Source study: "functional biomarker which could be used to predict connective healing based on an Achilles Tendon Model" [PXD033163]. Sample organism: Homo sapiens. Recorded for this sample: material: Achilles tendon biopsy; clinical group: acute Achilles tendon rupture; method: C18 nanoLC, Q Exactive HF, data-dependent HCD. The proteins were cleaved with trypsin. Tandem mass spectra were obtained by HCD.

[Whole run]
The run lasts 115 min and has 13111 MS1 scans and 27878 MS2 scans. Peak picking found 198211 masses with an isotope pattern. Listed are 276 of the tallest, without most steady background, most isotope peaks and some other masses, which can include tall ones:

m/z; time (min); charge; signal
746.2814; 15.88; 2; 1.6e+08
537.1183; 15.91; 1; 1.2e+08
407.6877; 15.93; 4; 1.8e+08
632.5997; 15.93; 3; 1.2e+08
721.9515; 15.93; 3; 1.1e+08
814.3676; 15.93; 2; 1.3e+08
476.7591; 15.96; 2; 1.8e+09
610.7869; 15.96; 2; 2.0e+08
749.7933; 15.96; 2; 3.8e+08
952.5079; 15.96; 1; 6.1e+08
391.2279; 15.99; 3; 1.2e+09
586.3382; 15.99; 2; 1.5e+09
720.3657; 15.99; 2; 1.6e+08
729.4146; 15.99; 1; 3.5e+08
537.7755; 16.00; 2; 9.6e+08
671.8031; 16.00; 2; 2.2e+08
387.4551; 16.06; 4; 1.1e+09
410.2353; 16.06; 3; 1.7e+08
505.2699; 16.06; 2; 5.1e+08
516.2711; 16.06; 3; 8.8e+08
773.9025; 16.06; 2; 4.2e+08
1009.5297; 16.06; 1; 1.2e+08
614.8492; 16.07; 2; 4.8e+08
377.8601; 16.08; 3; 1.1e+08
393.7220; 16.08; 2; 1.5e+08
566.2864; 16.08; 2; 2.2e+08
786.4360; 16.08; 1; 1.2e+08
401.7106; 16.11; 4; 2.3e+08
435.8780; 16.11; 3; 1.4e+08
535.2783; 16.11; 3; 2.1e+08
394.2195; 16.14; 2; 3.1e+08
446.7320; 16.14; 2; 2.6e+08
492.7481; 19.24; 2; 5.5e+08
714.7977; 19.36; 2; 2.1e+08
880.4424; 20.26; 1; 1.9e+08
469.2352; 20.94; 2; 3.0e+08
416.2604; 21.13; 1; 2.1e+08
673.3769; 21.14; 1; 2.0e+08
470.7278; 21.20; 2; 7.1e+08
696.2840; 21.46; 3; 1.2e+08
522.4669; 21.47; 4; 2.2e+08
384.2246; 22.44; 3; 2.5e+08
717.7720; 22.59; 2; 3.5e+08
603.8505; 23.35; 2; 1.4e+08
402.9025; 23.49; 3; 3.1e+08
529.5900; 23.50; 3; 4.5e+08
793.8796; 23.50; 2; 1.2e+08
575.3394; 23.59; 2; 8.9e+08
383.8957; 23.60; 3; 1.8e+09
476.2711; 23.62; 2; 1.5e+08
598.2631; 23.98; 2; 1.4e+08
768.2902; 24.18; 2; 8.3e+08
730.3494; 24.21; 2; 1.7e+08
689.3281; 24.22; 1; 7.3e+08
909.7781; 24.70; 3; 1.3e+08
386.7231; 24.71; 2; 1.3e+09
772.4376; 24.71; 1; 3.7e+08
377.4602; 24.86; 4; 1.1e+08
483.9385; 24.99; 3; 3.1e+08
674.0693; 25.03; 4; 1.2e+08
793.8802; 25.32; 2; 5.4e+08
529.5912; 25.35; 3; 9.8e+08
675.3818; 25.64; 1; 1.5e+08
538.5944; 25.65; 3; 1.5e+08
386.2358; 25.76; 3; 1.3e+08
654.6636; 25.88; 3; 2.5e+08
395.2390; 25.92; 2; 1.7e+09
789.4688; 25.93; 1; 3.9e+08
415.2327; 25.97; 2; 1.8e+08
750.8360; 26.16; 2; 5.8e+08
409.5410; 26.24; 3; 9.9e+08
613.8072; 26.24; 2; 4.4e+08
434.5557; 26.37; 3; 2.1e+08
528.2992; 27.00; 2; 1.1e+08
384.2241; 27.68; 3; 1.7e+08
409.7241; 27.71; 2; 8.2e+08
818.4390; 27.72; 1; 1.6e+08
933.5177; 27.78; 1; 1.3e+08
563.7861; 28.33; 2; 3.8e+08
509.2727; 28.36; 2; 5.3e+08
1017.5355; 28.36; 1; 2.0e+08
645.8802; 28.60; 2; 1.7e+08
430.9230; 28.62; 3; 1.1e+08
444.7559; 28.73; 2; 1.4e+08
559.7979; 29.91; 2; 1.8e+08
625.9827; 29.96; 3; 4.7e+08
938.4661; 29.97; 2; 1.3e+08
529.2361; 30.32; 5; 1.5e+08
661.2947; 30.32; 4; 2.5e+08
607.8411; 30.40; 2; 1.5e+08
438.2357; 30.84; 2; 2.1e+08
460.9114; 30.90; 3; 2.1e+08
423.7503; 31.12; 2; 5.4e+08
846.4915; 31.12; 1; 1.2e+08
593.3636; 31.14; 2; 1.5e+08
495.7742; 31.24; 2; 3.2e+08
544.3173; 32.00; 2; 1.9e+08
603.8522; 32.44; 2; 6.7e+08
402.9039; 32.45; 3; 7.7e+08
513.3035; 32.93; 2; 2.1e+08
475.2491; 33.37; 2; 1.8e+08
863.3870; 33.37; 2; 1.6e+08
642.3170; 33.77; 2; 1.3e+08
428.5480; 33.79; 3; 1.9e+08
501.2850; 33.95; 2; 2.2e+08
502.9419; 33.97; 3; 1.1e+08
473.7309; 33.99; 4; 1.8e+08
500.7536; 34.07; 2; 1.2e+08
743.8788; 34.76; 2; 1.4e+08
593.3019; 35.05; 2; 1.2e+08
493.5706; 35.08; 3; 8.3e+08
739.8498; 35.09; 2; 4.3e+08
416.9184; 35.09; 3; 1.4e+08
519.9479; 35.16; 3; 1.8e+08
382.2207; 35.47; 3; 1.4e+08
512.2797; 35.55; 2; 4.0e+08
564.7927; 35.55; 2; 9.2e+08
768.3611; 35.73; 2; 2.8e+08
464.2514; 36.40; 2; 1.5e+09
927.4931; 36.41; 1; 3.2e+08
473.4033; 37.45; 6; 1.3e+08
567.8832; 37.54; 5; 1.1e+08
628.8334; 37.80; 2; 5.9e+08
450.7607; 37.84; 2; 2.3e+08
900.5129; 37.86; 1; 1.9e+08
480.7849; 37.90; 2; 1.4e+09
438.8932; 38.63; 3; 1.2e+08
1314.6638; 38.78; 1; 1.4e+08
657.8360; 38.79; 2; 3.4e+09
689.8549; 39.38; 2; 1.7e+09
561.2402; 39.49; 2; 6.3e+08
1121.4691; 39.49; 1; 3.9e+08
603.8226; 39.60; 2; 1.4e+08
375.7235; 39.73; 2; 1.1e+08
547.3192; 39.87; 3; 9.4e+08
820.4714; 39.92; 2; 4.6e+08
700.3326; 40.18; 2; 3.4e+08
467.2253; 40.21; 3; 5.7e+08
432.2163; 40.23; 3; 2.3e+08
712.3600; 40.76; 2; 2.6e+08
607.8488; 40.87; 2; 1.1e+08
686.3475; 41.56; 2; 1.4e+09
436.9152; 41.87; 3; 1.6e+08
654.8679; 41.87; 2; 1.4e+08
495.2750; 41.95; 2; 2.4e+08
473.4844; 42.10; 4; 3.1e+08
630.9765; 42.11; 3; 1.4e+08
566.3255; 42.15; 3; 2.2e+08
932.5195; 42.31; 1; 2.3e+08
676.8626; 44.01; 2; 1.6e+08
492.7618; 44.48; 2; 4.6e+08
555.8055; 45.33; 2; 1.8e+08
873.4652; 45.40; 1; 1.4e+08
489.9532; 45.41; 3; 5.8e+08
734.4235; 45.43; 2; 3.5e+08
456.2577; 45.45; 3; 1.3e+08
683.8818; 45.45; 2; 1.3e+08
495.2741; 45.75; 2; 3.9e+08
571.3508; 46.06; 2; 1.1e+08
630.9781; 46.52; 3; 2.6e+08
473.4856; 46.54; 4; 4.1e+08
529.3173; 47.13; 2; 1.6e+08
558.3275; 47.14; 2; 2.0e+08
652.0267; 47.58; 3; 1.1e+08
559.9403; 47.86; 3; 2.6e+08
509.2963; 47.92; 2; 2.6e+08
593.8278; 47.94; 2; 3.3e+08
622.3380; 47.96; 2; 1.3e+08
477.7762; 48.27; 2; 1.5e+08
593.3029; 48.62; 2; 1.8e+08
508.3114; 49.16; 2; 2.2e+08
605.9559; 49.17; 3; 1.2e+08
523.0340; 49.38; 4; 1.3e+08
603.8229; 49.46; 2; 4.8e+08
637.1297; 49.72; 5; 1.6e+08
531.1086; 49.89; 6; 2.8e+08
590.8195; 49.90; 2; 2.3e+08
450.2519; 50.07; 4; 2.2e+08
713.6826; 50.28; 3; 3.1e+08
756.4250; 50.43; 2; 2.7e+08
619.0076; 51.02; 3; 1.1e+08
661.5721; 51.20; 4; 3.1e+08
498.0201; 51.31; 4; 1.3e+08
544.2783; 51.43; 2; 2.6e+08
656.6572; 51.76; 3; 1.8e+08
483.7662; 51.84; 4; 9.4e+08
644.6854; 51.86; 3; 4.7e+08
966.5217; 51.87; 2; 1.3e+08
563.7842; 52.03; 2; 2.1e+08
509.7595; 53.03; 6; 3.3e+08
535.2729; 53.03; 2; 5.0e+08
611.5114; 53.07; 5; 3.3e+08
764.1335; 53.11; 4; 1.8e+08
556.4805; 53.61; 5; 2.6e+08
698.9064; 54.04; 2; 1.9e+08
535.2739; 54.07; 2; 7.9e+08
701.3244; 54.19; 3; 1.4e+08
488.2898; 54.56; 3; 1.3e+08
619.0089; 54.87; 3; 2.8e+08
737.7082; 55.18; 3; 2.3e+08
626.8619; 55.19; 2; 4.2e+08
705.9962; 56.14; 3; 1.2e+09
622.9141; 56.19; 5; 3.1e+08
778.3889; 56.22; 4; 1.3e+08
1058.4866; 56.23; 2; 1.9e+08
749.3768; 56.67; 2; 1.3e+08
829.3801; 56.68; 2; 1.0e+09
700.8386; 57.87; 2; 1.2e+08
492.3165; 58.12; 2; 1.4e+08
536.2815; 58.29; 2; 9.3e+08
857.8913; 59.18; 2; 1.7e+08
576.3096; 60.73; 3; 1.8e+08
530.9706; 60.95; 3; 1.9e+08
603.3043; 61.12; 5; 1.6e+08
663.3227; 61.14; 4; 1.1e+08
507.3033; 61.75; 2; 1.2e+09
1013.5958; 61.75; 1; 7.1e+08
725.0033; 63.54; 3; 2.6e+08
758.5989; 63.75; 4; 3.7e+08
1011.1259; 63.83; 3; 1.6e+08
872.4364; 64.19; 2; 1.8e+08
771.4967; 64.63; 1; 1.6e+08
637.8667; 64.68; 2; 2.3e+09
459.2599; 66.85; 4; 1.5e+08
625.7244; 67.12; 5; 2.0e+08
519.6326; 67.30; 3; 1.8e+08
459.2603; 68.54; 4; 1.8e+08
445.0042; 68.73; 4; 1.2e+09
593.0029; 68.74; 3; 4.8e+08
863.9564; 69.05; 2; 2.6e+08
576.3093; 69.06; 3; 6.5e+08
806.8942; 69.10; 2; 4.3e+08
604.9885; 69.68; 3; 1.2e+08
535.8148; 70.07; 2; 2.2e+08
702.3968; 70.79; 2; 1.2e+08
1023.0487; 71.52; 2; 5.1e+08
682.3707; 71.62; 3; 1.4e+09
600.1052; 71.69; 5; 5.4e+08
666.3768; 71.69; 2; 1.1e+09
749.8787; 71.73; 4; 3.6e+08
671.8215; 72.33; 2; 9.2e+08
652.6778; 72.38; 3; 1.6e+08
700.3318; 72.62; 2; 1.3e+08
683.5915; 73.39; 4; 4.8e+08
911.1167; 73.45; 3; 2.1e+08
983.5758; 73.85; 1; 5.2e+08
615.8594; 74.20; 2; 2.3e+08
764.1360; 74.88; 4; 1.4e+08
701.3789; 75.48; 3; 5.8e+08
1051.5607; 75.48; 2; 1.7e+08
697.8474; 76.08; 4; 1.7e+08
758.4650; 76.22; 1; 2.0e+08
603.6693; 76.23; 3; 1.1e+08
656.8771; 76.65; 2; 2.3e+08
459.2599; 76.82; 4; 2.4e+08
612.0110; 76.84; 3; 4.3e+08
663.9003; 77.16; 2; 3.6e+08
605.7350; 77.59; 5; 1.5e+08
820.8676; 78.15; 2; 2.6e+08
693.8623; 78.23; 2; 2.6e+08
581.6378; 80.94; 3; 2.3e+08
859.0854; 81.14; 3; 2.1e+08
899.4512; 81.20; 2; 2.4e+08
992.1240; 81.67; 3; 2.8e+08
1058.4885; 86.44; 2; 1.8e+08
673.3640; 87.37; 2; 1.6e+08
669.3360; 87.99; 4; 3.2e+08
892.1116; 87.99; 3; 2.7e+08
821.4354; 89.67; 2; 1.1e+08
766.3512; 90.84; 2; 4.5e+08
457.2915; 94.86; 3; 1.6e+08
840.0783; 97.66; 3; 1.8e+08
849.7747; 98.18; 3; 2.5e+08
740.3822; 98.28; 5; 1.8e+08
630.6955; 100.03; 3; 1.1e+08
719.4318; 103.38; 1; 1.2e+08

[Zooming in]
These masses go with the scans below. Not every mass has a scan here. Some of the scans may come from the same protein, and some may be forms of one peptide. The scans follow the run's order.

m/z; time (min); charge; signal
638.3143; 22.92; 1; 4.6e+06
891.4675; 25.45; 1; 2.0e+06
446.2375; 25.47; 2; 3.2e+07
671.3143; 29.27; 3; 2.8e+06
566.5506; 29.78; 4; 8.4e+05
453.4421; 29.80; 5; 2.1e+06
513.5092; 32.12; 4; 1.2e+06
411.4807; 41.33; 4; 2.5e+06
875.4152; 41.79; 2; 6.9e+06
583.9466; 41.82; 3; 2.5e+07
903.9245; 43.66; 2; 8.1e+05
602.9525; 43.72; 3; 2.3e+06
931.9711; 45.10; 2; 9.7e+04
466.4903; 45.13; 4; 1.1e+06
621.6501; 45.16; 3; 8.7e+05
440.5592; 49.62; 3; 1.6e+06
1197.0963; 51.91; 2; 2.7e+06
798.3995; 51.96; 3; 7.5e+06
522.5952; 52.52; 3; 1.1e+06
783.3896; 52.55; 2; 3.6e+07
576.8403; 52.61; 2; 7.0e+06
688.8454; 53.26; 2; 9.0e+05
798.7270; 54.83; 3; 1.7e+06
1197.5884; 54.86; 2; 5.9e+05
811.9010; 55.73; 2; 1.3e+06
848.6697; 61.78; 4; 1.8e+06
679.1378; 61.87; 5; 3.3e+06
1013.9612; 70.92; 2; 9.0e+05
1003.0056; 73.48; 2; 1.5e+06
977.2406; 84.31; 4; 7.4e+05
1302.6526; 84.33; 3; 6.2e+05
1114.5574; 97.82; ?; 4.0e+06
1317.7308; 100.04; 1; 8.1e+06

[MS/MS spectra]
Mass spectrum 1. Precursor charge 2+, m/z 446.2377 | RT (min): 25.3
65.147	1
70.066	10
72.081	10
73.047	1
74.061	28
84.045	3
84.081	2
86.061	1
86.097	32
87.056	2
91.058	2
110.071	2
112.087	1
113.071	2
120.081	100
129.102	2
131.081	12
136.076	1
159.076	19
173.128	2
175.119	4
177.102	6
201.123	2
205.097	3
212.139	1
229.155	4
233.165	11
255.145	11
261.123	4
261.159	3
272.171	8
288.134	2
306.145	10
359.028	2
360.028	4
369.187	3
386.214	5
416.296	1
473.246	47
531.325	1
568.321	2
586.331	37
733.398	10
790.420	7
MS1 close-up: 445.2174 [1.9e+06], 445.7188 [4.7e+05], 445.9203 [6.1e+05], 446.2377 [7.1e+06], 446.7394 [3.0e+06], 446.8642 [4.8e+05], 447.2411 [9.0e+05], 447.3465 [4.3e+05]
Candidate sequences:
1. TGFLSNPR, 99%
Source protein: Cartilage intermediate layer protein 1 (CILP, O75339)
Peaks accounted for: imm(P) 70.066, a1 74.061, imm(L/I) 86.097, imm(N) 87.056, imm(R-NH3) 112.087, imm(F) 120.081, a2 131.081, b2 159.076, internal-LS-CO 173.128, y1 175.119, internal-GF-CO 177.102, internal-LS 201.123, internal-GF 205.097, internal-FL-CO 233.165, y2-NH3 255.145, internal-FL 261.159, y2 272.171, b3-H2O 288.134, b3 306.145, y3-NH3 369.187, y3 386.214, y4 473.246, y5-H2O 568.321, y5 586.331, y6 733.398, y7 790.420

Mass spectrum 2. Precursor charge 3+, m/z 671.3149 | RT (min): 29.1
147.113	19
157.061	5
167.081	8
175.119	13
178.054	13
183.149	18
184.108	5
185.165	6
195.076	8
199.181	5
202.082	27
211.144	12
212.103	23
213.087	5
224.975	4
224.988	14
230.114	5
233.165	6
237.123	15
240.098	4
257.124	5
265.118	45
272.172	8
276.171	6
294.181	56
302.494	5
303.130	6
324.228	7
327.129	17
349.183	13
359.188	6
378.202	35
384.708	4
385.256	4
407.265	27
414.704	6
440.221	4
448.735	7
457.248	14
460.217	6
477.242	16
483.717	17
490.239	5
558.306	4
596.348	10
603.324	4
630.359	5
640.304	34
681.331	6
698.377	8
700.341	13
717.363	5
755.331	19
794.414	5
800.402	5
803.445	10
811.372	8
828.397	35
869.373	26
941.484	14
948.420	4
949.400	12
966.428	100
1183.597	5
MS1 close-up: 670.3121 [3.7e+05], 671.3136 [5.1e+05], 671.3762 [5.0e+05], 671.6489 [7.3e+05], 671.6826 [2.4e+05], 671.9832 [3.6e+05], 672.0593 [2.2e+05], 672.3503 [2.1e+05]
Candidate sequences: unidentified

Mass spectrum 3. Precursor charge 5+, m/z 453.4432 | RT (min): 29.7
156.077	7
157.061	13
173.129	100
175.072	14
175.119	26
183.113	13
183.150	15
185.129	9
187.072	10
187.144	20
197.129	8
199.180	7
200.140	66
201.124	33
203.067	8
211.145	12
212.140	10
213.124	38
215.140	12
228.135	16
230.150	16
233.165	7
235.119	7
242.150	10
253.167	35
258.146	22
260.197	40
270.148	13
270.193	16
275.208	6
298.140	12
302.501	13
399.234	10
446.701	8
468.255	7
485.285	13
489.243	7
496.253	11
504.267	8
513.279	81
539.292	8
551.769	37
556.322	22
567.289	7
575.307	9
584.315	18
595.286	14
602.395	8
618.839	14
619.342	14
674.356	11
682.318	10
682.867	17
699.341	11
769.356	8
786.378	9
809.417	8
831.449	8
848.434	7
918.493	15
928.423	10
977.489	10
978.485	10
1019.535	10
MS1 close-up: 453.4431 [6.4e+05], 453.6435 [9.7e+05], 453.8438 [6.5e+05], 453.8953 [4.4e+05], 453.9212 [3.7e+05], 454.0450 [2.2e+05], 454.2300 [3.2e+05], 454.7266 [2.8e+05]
Candidate sequences:
1. LRENADSLQASLRPHADELK, 99%
Source protein: Apolipoprotein A-IV (APOA4, P06727)
Peaks accounted for: b2-NH3 253.167, y2 260.197, b2 270.193, b3 399.234, a4 485.285, b4-NH3 496.253, y4 504.267, b4 513.279, a5 556.322, b5-NH3 567.289, y5 575.307, b5 584.315, y11++ 618.839, y11++ M+1 619.342, y12-NH3++ 674.356, b6-NH3 682.318, y12++ 682.867, b6 699.341, b7-NH3 769.356, b7 786.378, y7 809.417

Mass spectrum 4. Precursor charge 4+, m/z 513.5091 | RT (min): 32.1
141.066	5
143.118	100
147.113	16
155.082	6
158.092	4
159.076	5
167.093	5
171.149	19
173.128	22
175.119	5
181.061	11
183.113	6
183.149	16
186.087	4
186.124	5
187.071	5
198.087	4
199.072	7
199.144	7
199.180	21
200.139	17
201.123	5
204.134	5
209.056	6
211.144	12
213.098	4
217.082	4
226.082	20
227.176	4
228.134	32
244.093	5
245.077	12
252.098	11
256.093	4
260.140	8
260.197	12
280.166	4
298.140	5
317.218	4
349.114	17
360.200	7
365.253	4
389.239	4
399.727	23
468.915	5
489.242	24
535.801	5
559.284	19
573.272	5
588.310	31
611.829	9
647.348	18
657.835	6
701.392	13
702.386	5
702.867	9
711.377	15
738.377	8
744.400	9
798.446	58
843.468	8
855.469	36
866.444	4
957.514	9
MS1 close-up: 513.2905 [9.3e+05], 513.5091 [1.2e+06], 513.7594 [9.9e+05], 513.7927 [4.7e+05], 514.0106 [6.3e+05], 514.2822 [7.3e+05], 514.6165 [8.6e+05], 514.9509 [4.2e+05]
Candidate sequences:
1. ENADSLQASLRPH(+57.02)ADELK, 30%
2. ENADSLQASLRPHAD(+57.02)ELK, 5%
Same sequence; the site is what is uncertain.
Source protein: Apolipoprotein A-IV (APOA4, P06727), if the peptide is right
Fragments explained for the first candidate: y1 147.113, b2-H2O 226.082, b2 244.093, y2 260.197, y3 389.239, y10++ 611.829, y11++ 647.348, y12-NH3++ 702.867, y12++ 711.377, y7 866.444

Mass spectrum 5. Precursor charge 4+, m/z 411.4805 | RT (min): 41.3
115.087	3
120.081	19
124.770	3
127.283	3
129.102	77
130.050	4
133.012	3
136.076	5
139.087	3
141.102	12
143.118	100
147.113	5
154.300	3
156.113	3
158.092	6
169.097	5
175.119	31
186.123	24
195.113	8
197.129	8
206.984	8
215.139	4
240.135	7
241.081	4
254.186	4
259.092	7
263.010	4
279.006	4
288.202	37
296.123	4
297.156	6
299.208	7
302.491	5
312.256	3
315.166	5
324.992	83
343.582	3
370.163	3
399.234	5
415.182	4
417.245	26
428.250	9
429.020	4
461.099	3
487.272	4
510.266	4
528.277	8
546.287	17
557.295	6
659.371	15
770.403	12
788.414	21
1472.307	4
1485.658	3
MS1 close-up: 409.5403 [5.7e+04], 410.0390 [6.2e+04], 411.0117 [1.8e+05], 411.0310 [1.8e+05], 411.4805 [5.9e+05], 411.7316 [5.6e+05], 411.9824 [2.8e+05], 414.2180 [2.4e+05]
Candidate sequences:
1. (+57.02)-LKEEIGKELEELR, 65%
2. LK(+57.02)EEIGKELEELR, 5%
Same sequence; the site is what is uncertain.
Source protein: Apolipoprotein A-IV (APOA4, P06727), if the peptide is right
Fragments explained for the first candidate: b2-H2O++ 141.102, a1 143.118, y1-NH3 158.092, y1 175.119, internal-GK 186.123, internal-EE-H2O 241.081, internal-EE 259.092, y2 288.202, internal-GKE-H2O 297.156, b2 299.208, internal-GKE 315.166, y3-H2O 399.234, y3 417.245, b3 428.250, y8++ 487.272, y4-H2O 528.277, y4 546.287, b4 557.295, y5 659.371, y6-H2O 770.403, y6 788.414

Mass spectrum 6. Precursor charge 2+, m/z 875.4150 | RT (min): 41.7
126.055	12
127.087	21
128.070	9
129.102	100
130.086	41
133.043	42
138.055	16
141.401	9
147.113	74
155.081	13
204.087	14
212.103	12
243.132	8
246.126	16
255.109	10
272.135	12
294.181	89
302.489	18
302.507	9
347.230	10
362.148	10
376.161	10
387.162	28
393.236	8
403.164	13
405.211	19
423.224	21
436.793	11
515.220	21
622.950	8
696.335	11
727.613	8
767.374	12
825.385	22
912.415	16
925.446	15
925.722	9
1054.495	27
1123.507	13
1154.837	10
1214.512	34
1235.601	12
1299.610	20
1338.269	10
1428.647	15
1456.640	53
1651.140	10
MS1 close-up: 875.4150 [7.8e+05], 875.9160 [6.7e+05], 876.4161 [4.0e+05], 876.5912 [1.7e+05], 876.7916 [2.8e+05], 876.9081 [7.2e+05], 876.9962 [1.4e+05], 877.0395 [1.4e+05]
Candidate sequences:
1. DRDQPNVSAAC(+57.02)LEFK, 99%
Source protein: Cartilage intermediate layer protein 1 (CILP, O75339)
Peaks accounted for: y1-H2O 129.102, y1-NH3 130.086, imm(C(cam)) 133.043, y1 147.113, internal-PN 212.103, internal-LE 243.132, b2-NH3 255.109, b2 272.135, y2 294.181, b3 387.162, internal-C(+57.02)LE 403.164, y3-H2O 405.211, y3 423.224, b4 515.220, y5 696.335, y6 767.374, b7 825.385, b8 912.415, y8 925.446, b10 1054.495, b11 1214.512, y11 1235.601, a13 1428.647, b13 1456.640

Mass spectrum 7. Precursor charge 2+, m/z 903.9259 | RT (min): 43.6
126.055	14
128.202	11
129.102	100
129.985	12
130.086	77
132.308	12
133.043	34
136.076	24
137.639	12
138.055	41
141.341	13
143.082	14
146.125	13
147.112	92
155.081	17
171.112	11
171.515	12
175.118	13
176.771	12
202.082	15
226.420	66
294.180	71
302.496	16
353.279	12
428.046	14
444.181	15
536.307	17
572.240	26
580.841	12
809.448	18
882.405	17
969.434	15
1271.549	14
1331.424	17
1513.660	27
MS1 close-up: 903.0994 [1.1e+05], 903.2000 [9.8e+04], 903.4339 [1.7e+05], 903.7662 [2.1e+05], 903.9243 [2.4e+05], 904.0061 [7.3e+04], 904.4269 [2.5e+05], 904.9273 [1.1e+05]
Candidate sequences:
1. (+57.02)-DRDQPNVSAAC(+57.02)LEFK, 40%
2. D(+57.02)RDQPNVSAAC(+57.02)LEFK, 15%
3. DRD(+57.02)QPNVSAAC(+57.02)LEFK, 15%
Same sequence; the site is what is uncertain.
Source protein: Cartilage intermediate layer protein 1 (CILP, O75339), if the peptide is right
Fragments explained for the first candidate: y1-H2O 129.102, y1-NH3 130.086, imm(C(cam)) 133.043, internal-AA 143.082, y1 147.112, y2 294.180, b3 444.181, y4 536.307, b4 572.240, b7 882.405, b8 969.434, b11 1271.549, b13 1513.660

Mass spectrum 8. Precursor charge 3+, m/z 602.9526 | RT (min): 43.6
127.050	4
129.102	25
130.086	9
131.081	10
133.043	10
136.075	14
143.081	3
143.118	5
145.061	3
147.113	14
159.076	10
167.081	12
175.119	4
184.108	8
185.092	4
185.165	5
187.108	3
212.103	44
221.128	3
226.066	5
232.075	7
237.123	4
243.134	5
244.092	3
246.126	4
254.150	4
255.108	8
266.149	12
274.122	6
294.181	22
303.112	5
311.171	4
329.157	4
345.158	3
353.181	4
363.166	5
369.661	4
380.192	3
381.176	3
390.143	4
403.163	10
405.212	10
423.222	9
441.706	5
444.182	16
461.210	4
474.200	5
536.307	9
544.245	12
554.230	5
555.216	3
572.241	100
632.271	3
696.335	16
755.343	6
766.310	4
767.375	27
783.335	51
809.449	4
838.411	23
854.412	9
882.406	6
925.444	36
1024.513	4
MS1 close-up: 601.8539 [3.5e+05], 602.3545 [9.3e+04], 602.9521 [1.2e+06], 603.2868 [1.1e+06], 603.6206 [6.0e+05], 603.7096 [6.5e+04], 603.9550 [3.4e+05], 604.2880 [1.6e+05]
Against scan 6, this peptide measures about 57.02 Da heavier. Shared peaks include scan 6's y1, y2, y3, y5, y6 and y8. Moved by the same mass: scan 6's b2 to 329.157, b3 to 444.182, b4 to 572.241, b7 to 882.406.
Candidate sequences:
1. (+57.02)-DRDQPNVSAAC(+57.02)LEFK, 70%
Source protein: Cartilage intermediate layer protein 1 (CILP, O75339), if the peptide is right
Peaks accounted for: y1-H2O 129.102, y1-NH3 130.086, internal-SA-CO 131.081, imm(C(cam)) 133.043, internal-AA 143.081, a1 145.061, y1 147.113, internal-SA 159.076, internal-PN-CO 184.108, internal-VS 187.108, internal-PN 212.103, internal-AC(+57.02) 232.075, internal-LE 243.134, internal-DQ 244.092, internal-C(+57.02)L-CO 246.126, internal-C(+57.02)L 274.122, y2 294.181, internal-AAC(+57.02) 303.112, internal-PNV 311.171, b2 329.157, internal-AC(+57.02)L 345.158, internal-SAAC(+57.02) 390.143, internal-C(+57.02)LE 403.163, y3-H2O 405.212, y3 423.222, b7++ 441.706, b3 444.182, internal-AC(+57.02)LE 474.200, y4 536.307, a4 544.245, b4-H2O 554.230, b4-NH3 555.216, b4 572.241, y5 696.335, a6 755.343, b6-NH3 766.310, y6 767.375, b6 783.335, y7 838.411, a7 854.412, b7 882.406, y8 925.444, y9 1024.513

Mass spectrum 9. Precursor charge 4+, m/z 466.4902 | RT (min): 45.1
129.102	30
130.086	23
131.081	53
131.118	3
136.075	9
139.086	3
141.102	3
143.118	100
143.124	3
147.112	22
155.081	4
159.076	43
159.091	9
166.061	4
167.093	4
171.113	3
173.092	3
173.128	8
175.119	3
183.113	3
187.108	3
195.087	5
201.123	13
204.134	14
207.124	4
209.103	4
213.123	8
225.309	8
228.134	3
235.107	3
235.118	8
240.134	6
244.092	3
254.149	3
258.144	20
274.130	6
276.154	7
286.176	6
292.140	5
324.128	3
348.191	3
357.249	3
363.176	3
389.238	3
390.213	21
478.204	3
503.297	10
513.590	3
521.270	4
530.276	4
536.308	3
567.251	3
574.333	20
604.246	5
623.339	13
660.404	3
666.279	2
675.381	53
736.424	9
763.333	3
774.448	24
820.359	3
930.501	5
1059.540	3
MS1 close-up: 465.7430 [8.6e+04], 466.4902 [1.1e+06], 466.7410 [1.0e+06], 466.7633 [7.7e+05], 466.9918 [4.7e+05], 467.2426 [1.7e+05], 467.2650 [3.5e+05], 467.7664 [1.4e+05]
Candidate sequences:
1. (+57.02)-LGPHAGDVEGHLSFLEK, 85%
Source protein: Apolipoprotein A-IV (APOA4, P06727)
Peaks accounted for: y1-H2O 129.102, y1-NH3 130.086, a1 143.118, y1 147.112, b1 171.113, b2 228.134, internal-AGD 244.092, y2-H2O 258.144, y2 276.154, internal-GPH 292.140, internal-EGH 324.128, internal-LSF 348.191, internal-GPHA 363.176, y3 389.238, internal-PHAGD 478.204, y14+++ 513.590, y9-H2O++ 521.270, y9++ 530.276, y4 536.308, y5 623.339, y6 736.424, y8 930.501, y9 1059.540

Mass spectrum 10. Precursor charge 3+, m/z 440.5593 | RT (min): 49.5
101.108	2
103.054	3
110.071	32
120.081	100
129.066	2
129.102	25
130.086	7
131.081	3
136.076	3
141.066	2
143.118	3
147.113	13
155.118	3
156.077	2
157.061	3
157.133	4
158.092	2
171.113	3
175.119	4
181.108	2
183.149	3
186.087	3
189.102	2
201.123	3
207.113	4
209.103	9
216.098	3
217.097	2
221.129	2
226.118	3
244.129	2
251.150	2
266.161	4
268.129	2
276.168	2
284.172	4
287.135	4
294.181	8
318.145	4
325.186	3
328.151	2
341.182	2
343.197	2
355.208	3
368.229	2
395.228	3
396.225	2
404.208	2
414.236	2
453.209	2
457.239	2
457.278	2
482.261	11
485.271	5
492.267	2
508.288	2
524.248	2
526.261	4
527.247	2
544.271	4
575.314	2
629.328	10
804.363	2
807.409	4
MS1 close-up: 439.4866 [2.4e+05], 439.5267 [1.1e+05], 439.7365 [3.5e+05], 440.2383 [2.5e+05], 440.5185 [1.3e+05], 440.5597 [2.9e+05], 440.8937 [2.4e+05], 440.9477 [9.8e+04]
Candidate sequences:
1. DKVNSFFSTFK, 99%
Source protein: Apolipoprotein A-IV (APOA4, P06727)
Peaks accounted for: imm(K) 101.108, imm(F) 120.081, y1-H2O 129.102, y1-NH3 130.086, y1 147.113, b2-H2O 226.118, b2 244.129, y2-H2O 276.168, y2 294.181, b3-H2O 325.186, b3 343.197, y3 395.228, b4 457.239, y4 482.261, b5-H2O 526.261, b5-NH3 527.247, b5 544.271, y5 629.328

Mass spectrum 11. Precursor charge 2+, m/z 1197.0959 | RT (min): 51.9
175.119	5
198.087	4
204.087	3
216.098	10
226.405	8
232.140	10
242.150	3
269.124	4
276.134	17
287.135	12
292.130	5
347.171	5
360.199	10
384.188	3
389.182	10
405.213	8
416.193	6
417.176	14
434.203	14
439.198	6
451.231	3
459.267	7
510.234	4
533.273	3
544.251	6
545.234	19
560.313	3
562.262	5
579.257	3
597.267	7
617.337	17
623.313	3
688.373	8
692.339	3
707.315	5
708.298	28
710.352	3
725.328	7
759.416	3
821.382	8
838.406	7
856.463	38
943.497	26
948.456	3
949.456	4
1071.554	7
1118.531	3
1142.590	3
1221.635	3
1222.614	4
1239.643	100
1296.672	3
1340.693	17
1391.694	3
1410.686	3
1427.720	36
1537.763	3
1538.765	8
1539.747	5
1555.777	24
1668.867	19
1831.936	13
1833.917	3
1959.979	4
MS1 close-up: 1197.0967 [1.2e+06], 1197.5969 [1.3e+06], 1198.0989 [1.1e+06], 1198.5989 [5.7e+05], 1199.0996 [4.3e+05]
Candidate sequences:
1. QSAFQYLQSTPAQSPAAGTVQGR, 99%
Source protein: Cartilage intermediate layer protein 1 (CILP, O75339)
Peaks accounted for: y1 175.119, b2-H2O 198.087, b2 216.098, y2 232.140, internal-LQ 242.150, b3-H2O 269.124, internal-FQ 276.134, b3 287.135, internal-QY 292.130, internal-AFQ 347.171, y3 360.199, internal-PAQS 384.188, internal-QYL 405.213, b4-H2O 416.193, b4-NH3 417.176, b4 434.203, internal-FQY 439.198, y4 459.267, internal-AFQY 510.234, internal-QYLQ 533.273, b5-H2O 544.251, b5-NH3 545.234, y5 560.313, b5 562.262, y6 617.337, y7 688.373, b6-H2O 707.315, b6-NH3 708.298, b6 725.328, y8 759.416, b7-NH3 821.382, b7 838.406, y9 856.463, y10 943.497, b8-H2O 948.456, y11 1071.554, y12 1142.590, y13-H2O 1221.635, y13-NH3 1222.614, y13 1239.643, y14 1340.693, y15-NH3 1410.686, y15 1427.720, y16-H2O 1537.763, y16-NH3 1538.765, y16 1555.777, y17 1668.867, y18 1831.936, y19 1959.979

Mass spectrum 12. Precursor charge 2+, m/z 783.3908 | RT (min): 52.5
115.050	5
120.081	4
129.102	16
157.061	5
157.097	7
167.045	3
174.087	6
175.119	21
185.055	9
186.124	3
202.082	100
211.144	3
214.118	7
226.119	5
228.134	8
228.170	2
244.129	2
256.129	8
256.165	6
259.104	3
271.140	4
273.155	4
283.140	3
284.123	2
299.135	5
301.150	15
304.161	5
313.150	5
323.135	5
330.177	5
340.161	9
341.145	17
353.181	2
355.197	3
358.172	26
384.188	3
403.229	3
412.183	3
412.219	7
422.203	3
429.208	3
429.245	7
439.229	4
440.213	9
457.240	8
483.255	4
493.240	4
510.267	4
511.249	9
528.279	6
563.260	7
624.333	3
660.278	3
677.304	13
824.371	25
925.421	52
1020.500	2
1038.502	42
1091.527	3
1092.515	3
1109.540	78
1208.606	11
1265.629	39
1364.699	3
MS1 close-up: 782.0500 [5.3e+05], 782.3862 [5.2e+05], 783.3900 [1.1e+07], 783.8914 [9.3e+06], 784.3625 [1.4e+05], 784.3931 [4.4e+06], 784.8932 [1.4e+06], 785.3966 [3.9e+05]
Candidate sequences:
1. SNVGVALTFNC(+57.02)VER, 99%
Source protein: Cartilage intermediate layer protein 1 (CILP, O75339)
Peaks accounted for: imm(F) 120.081, internal-VG-CO 129.102, internal-VG 157.097, a2 174.087, y1 175.119, b2-NH3 185.055, internal-NV-CO 186.124, b2 202.082, internal-NV 214.118, internal-GVA 228.134, internal-VGV 256.165, internal-NVG 271.140, a3 273.155, b3-H2O 283.140, b3-NH3 284.123, b3 301.150, y2 304.161, a4 330.177, b4-H2O 340.161, b4-NH3 341.145, b4 358.172, y3 403.229, a5 429.245, b5-H2O 439.229, b5-NH3 440.213, b5 457.240, b6-H2O 510.267, b6-NH3 511.249, b6 528.279, y4 563.260, b7-NH3 624.333, y5-NH3 660.278, y5 677.304, y6 824.371, y7 925.421, y8-H2O 1020.500, y8 1038.502, y9-H2O 1091.527, y9-NH3 1092.515, y9 1109.540, y10 1208.606, y11 1265.629, y12 1364.699

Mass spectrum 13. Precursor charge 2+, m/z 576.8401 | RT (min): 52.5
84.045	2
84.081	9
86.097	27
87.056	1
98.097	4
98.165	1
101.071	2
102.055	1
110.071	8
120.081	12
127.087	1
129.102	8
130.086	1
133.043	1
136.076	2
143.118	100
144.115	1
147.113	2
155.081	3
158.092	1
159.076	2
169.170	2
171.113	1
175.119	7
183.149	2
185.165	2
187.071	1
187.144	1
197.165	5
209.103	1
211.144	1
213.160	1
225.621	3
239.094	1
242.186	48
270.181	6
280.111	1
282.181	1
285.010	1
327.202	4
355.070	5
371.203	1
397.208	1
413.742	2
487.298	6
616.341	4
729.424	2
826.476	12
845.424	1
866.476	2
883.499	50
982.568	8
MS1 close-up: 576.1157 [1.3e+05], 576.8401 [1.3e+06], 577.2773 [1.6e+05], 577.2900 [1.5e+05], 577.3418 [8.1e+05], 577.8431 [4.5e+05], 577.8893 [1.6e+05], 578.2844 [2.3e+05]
Candidate sequences:
1. (+57.02)-IVGPLEVNVR, 85%
Source protein: Cartilage intermediate layer protein 1 (CILP, O75339)
Peaks accounted for: imm(E-H2O) 84.045, imm(L/I) 86.097, imm(N) 87.056, imm(E) 102.055, internal-GP-CO 127.087, a1 143.118, internal-GP 155.081, y1-NH3 158.092, b1 171.113, y1 175.119, internal-PL-CO 183.149, internal-PL 211.144, a2 242.186, b2 270.181, b3 327.202, y3-NH3 371.203, internal-GPLE 397.208, y7++ 413.742, y4 487.298, y5 616.341, y6 729.424, y7 826.476, y8-NH3 866.476, y8 883.499, y9 982.568

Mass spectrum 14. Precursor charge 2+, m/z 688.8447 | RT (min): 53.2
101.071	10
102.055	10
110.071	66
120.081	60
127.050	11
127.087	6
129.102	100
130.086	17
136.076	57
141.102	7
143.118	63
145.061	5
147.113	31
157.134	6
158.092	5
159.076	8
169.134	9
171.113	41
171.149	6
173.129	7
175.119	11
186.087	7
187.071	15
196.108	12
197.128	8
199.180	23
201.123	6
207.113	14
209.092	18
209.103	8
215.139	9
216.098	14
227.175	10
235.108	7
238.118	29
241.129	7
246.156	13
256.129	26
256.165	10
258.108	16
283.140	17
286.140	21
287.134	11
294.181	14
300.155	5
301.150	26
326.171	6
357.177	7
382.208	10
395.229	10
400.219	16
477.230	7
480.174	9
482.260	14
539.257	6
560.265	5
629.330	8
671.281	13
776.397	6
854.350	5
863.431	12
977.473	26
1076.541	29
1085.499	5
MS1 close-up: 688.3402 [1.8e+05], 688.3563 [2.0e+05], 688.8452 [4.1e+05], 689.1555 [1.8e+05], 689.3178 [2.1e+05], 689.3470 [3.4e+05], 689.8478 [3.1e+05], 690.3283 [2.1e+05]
Candidate sequences:
1. (+57.02)-DKVNSFFSTFK, 45%
2. DK(+57.02)VNSFFSTFK, 20%
3. D(+57.02)KVNSFFSTFK, 10%
Same sequence; the site is what is uncertain.
Source protein: Apolipoprotein A-IV (APOA4, P06727), if the peptide is right
Fragments explained for the first candidate: imm(F) 120.081, y1-H2O 129.102, y1-NH3 130.086, a1 145.061, y1 147.113, b2-H2O 283.140, y2 294.181, b2 301.150, b3-H2O 382.208, y3 395.229, b3 400.219, y4 482.260, y5 629.330, y6 776.397, y7 863.431, y8 977.473, y9 1076.541

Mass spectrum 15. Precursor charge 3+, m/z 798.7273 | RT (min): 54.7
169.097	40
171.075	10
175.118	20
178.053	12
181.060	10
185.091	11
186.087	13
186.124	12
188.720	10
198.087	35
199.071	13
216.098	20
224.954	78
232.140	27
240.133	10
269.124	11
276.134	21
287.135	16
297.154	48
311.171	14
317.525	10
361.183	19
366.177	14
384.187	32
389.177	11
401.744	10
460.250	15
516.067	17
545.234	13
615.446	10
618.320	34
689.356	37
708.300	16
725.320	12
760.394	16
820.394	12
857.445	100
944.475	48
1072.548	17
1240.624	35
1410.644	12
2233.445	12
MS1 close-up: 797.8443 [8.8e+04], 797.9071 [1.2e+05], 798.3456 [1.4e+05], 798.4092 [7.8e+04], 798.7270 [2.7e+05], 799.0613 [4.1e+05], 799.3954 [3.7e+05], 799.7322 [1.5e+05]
Against scan 11, the neutral mass is about 0.98 Da heavier. Shared peaks include that scan's b2, b3, b6, y1 and y2. Shifted by that mass: scan 11's y3 to 361.183, y4 to 460.250, y6 to 618.320, y7 to 689.356, y8 to 760.394.
Candidate sequences:
1. QSAFQYLQSTPAQSPAAGTVQ(+0.98)GR, 99%
Source protein: Cartilage intermediate layer protein 1 (CILP, O75339)
Peaks accounted for: internal-PA 169.097, y1 175.118, internal-SP 185.091, b2-H2O 198.087, b2-NH3 199.071, b2 216.098, y2 232.140, internal-PAA 240.133, b3-H2O 269.124, internal-FQ 276.134, b3 287.135, internal-PAQ 297.154, y3 361.183, internal-PAQS 384.187, y4 460.250, b5-NH3 545.234, y6 618.320, y7 689.356, b6-NH3 708.300, b6 725.320, y8 760.394, b7-H2O 820.394, y9 857.445, y10 944.475, y13 1240.624

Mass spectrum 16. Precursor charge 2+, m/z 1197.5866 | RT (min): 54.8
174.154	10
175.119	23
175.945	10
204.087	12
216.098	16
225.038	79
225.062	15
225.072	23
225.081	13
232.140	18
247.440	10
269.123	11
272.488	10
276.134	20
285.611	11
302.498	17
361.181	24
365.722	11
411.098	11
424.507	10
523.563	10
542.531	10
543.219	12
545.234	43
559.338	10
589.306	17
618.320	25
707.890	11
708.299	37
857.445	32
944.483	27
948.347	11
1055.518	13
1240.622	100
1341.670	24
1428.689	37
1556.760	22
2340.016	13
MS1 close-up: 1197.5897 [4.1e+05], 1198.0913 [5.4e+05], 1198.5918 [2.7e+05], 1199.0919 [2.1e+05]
The same neutral mass as scan 15, in a different charge state and at about the same time. The peaks in common include that scan's b2, y1, y2, y3, y6, y9, y10 and y13.
Candidate sequences:
1. QSAFQYLQSTPAQSPAAGTVQ(+0.98)GR, 99%
Source protein: Cartilage intermediate layer protein 1 (CILP, O75339)
Peaks accounted for: y1 175.119, b2 216.098, y2 232.140, b3-H2O 269.123, internal-FQ 276.134, y3 361.181, b5-NH3 545.234, y6 618.320, b6-NH3 708.299, y9 857.445, y10 944.483, y11-NH3 1055.518, y13 1240.622, y14 1341.670, y15 1428.689, y16 1556.760

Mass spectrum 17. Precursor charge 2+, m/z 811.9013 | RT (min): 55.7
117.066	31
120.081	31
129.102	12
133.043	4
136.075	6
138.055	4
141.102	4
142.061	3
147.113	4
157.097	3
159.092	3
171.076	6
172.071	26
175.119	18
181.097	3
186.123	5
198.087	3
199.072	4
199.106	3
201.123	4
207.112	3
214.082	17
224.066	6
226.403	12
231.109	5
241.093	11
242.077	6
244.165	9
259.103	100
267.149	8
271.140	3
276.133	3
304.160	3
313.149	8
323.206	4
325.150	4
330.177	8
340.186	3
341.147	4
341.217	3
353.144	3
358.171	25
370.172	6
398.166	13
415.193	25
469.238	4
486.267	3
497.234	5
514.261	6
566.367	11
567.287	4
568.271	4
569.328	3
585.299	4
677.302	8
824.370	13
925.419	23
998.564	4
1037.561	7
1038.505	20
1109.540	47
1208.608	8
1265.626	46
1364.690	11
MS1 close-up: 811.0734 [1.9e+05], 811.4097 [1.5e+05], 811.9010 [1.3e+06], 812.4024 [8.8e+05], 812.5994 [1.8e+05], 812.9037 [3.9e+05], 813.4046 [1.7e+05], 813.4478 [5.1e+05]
Candidate sequences:
1. (+57.02)-SNVGVALTFNC(+57.02)VER, 50%
Source protein: Cartilage intermediate layer protein 1 (CILP, O75339), if the peptide is right
Peaks accounted for: a1 117.066, imm(F) 120.081, internal-VG-CO 129.102, imm(C(cam)) 133.043, internal-VG 157.097, y1 175.119, a2 231.109, b2-H2O 241.093, b2-NH3 242.077, b2 259.103, internal-NVG 271.140, y2 304.160, a3 330.177, b3-NH3 341.147, internal-GVAL 341.217, b3 358.171, b4-NH3 398.166, b4 415.193, a5 486.267, b5-NH3 497.234, b5 514.261, b6-H2O 567.287, b6-NH3 568.271, b6 585.299, y5 677.302, y6 824.370, y7 925.419, y8 1038.505, y9 1109.540, y10 1208.608, y11 1265.626, y12 1364.690

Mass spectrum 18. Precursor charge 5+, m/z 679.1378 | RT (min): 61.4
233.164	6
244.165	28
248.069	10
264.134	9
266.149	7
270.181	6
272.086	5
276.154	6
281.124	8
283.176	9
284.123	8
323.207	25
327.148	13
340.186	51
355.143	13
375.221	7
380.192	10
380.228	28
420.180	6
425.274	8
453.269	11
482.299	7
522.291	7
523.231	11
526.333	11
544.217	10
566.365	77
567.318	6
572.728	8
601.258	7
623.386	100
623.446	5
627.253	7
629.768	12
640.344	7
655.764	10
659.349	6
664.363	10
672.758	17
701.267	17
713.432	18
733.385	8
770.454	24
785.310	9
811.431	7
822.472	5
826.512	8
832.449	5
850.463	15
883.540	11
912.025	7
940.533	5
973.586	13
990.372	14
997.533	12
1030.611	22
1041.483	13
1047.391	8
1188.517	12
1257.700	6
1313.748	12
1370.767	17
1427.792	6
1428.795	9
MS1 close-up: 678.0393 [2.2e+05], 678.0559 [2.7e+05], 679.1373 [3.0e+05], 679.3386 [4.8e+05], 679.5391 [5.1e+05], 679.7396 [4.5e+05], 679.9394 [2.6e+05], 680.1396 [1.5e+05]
Candidate sequences:
1. SC(+57.02)DKTHTC(+57.02)PPC(+57.02)PAPELLGGPSVFLFPPK(+57.02)PK, 30%
Source protein: Immunoglobulin gamma-1 heavy chain (P0DOX5) (or a close relative), if the peptide is right
Peaks accounted for: y2 244.165, b2 248.069, internal-PAP 266.149, internal-PEL 340.186, internal-C(+57.02)PP 355.143, internal-PPK(+57.02) 380.228, internal-PELL 453.269, internal-PPC(+57.02)PA 523.231, y4 526.333, b9++ 544.217, y5 623.386, b11++ 672.758, y6 770.454, y7 883.540, y17++ 940.533, b8 990.372, y8 1030.611, y11 1313.748, y12 1370.767, y13 1427.792, y13 M+1 1428.795

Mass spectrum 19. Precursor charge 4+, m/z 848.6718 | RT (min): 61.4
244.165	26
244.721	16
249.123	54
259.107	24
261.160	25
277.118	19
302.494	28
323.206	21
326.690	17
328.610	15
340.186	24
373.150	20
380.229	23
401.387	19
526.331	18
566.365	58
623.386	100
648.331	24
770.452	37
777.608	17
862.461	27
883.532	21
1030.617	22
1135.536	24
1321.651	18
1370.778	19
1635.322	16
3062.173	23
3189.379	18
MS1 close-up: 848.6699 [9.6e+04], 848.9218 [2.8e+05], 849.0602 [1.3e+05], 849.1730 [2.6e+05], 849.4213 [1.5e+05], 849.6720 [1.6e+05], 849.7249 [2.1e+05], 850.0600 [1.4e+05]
Candidate sequences:
1. SC(+57.02)DKTHTC(+57.02)PPC(+57.02)PAPELLGGPSVFLFPPK(+57.02)PK, 40%
Source protein: Immunoglobulin gamma-1 heavy chain (P0DOX5) (or a close relative), if the peptide is right
Peaks accounted for: y2 244.165, internal-PEL 340.186, internal-PPK(+57.02) 380.229, y4 526.331, y5 623.386, y6 770.452, y7 883.532, y8 1030.617, y12 1370.778

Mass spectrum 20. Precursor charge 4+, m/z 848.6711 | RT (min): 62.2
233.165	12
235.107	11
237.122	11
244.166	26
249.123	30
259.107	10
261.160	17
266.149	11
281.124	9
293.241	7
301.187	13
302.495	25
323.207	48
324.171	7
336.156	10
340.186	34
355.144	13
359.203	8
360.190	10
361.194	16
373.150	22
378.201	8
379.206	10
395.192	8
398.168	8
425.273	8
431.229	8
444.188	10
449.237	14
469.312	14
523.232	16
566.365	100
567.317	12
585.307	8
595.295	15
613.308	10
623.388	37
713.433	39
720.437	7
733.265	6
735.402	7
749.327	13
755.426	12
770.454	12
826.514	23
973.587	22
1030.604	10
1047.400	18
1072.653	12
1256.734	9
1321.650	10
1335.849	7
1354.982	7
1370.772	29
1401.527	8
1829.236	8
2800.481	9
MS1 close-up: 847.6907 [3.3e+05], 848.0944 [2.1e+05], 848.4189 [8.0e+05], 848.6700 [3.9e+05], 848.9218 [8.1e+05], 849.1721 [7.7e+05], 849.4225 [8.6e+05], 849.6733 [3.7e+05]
Candidate sequences:
1. (+57.02)-SC(+57.02)DKTHTC(+57.02)PPC(+57.02)PAPELLGGPSVFLFPPKPK, 20%
2. SC(+57.02)DKTH(+57.02)TC(+57.02)PPC(+57.02)PAPELLGGPSVFLFPPKPK, 10%
Same sequence; the site is what is uncertain.
Source protein: Immunoglobulin gamma-1 heavy chain (P0DOX5) (or a close relative), if the peptide is right
Fragments explained for the first candidate: y2 244.166, internal-PAP 266.149, internal-PPK 323.207, internal-PEL 340.186, internal-C(+57.02)PP 355.144, internal-PAPE 395.192, internal-PSVF 431.229, b7++ 444.188, y4 469.312, internal-PPC(+57.02)PA 523.232, y5 566.365, y6 713.433, y7 826.514, y8 973.587, b8 1047.400, y9 1072.653, y11 1256.734, y13 1370.772, b11 1401.527

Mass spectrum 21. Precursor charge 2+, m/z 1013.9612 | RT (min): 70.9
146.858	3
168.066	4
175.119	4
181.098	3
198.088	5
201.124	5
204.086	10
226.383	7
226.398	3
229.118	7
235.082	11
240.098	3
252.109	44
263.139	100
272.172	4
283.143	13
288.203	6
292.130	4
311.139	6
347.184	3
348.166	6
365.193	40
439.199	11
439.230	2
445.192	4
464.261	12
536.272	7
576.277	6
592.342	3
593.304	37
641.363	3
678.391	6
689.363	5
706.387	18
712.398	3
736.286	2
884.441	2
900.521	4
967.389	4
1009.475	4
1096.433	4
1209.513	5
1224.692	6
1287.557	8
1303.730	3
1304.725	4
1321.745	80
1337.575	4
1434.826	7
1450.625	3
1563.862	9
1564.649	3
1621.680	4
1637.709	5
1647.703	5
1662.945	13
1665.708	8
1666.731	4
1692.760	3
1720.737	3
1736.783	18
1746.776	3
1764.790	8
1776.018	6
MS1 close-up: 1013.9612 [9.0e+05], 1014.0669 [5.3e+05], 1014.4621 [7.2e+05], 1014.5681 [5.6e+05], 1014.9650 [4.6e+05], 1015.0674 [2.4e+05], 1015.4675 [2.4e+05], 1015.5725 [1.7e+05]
Candidate sequences:
1. FYQIEGDRYDYNTVPF, 99%
Source protein: Cartilage intermediate layer protein 1 (CILP, O75339)
Peaks accounted for: y2 263.139, a2 283.143, b2 311.139, b3 439.199, b8 1009.475, b10 1287.557, b11 1450.625, b12 1564.649, b13-H2O 1647.703, b13 1665.708, a14 1736.783, b14-H2O 1746.776, b14 1764.790

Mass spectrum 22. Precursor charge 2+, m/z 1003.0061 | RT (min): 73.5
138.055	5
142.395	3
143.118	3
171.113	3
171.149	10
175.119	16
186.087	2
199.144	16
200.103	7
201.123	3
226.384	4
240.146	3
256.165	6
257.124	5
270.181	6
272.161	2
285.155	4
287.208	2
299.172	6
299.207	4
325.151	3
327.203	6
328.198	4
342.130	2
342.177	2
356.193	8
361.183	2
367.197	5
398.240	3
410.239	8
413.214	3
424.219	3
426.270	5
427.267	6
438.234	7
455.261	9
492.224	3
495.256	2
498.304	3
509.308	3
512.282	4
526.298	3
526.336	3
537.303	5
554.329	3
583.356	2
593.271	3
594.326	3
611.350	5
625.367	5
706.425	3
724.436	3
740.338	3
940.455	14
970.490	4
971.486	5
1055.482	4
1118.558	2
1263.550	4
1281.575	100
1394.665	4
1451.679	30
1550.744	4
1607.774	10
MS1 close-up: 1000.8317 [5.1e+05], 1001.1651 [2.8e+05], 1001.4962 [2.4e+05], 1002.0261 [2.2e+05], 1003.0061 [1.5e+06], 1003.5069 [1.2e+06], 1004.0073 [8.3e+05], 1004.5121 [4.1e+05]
Candidate sequences:
1. VVAQGVGIPEDSIFTMADR, 99%
Source protein: Protein AMBP (AMBP, P02760)
Peaks accounted for: internal-VA-CO 143.118, internal-VA 171.113, a2 171.149, y1 175.119, internal-QG 186.087, b2 199.144, internal-AQ 200.103, internal-SI 201.123, internal-AQG 257.124, b3 270.181, internal-QGV 285.155, internal-VAQ 299.172, internal-GVGI 327.203, internal-PED 342.130, internal-QGVG 342.177, internal-VAQG 356.193, y3 361.183, b4 398.240, a5 427.267, b5-NH3 438.234, b5 455.261, y4 492.224, a6 526.336, b6-NH3 537.303, b6 554.329, a7 583.356, y5 593.271, b7-NH3 594.326, b7 611.350, b8-H2O 706.425, b8 724.436, y6 740.338, y8 940.455, y9 1055.482, y11 1281.575, y12 1394.665, y13 1451.679, y14 1550.744, y15 1607.774

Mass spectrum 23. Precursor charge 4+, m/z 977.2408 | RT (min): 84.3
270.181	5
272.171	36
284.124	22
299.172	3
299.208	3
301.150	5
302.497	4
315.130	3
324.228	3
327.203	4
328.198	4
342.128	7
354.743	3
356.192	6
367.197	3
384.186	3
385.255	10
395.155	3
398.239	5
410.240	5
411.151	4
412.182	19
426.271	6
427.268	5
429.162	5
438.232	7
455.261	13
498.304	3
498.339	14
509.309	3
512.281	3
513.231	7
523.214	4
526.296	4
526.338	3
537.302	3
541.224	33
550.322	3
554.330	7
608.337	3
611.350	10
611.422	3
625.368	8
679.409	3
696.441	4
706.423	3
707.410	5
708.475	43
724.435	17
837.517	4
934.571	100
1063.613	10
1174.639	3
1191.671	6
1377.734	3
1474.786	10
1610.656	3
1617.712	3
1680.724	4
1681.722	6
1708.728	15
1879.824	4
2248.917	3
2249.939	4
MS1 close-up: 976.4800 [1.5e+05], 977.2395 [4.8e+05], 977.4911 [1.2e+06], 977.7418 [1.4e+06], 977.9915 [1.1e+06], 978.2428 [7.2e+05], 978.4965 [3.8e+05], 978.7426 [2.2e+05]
Relative to scan 22, the neutral mass is about 1900.94 Da heavier. The peaks in common include that scan's b3, b4, b5, b6, b7 and b8.
Candidate sequences:
1. VVAQGVGIPEDSIFTMADRGEC(+57.02)VPGEQEPEPILIPR, 90%
Source protein: Protein AMBP (AMBP, P02760)
Peaks accounted for: b3 270.181, y2 272.171, internal-PGE 284.124, internal-VAQ 299.172, internal-GEQ 315.130, internal-PIL 324.228, internal-GVGI 327.203, internal-PED 342.128, y6++ 354.743, internal-VAQG 356.192, y3 385.255, b4 398.239, internal-PGEQ 412.182, a5 427.268, internal-PEDS 429.162, b5-NH3 438.232, b5 455.261, y4 498.339, b6-NH3 537.302, internal-PGEQE 541.224, internal-PEPIL 550.322, b6 554.330, b7 611.350, y5 611.422, a8 696.441, b8-H2O 706.423, b8-NH3 707.410, y6 708.475, b8 724.435, y7 837.517, y8 934.571, y9 1063.613, y10-NH3 1174.639, y10 1191.671, y12 1377.734, y13 1474.786

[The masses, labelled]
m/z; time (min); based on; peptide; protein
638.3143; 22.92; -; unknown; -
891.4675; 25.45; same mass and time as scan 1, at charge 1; TGFLSNPR; CILP
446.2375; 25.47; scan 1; TGFLSNPR; CILP
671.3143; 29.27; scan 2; unknown; -
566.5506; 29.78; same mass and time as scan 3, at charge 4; LRENADSLQASLRPHADELK; APOA4
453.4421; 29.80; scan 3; LRENADSLQASLRPHADELK; APOA4
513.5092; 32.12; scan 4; ENADSLQASLRPH(+57.02)ADELK (only a guess); APOA4, if the peptide is right
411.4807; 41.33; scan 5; (+57.02)-LKEEIGKELEELR (uncertain); APOA4, if the peptide is right
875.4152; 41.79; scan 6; DRDQPNVSAAC(+57.02)LEFK; CILP
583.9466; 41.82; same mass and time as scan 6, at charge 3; DRDQPNVSAAC(+57.02)LEFK; CILP
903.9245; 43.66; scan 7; (+57.02)-DRDQPNVSAAC(+57.02)LEFK (only a guess); CILP, if the peptide is right
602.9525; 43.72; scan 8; (+57.02)-DRDQPNVSAAC(+57.02)LEFK (uncertain); CILP, if the peptide is right
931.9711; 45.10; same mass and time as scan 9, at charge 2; (+57.02)-LGPHAGDVEGHLSFLEK; APOA4
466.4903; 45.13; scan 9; (+57.02)-LGPHAGDVEGHLSFLEK; APOA4
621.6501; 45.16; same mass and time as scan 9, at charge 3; (+57.02)-LGPHAGDVEGHLSFLEK; APOA4
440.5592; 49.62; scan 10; DKVNSFFSTFK; APOA4
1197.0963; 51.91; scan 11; QSAFQYLQSTPAQSPAAGTVQGR; CILP
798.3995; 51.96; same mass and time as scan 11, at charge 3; QSAFQYLQSTPAQSPAAGTVQGR; CILP
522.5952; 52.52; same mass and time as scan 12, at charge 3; SNVGVALTFNC(+57.02)VER; CILP
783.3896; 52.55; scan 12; SNVGVALTFNC(+57.02)VER; CILP
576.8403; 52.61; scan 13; (+57.02)-IVGPLEVNVR; CILP
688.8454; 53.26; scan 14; (+57.02)-DKVNSFFSTFK (only a guess); APOA4, if the peptide is right
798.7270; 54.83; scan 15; QSAFQYLQSTPAQSPAAGTVQ(+0.98)GR; CILP
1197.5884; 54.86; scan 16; QSAFQYLQSTPAQSPAAGTVQ(+0.98)GR; CILP
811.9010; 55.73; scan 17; (+57.02)-SNVGVALTFNC(+57.02)VER (only a guess); CILP, if the peptide is right
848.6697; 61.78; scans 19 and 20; SC(+57.02)DKTHTC(+57.02)PPC(+57.02)PAPELLGGPSVFLFPPK(+57.02)PK (only a guess); Immunoglobulin gamma-1 heavy chain (P0DOX5) (or a close relative), if the peptide is right
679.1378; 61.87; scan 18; SC(+57.02)DKTHTC(+57.02)PPC(+57.02)PAPELLGGPSVFLFPPK(+57.02)PK (only a guess); Immunoglobulin gamma-1 heavy chain (P0DOX5) (or a close relative), if the peptide is right
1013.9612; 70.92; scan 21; FYQIEGDRYDYNTVPF; CILP
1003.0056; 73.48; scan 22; VVAQGVGIPEDSIFTMADR; AMBP
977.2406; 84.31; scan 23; VVAQGVGIPEDSIFTMADRGEC(+57.02)VPGEQEPEPILIPR; AMBP
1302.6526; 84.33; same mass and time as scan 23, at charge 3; VVAQGVGIPEDSIFTMADRGEC(+57.02)VPGEQEPEPILIPR; AMBP
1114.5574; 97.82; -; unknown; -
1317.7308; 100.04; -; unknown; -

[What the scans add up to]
- Scans 1, 6, 11, 12, 13, 15, 16 and 21: 6 peptides of Cartilage intermediate layer protein 1 (CILP, O75339). These scans cover residues 784-791, 914-929, 960-969, 995-1009, 1109-1122 and 1127-1149 of its 1184 residues. Scans 7, 8 and 17 may belong here too.
- Scans 3, 9 and 10: 3 peptides of Apolipoprotein A-IV (APOA4, P06727). These scans cover residues 168-187, 329-345 and 349-359 of its 396 residues. Scans 4, 5 and 14 may belong here too.
- Scans 22 and 23: 2 peptides of Protein AMBP (AMBP, P02760). These scans cover residues 167-202 of its 352 residues.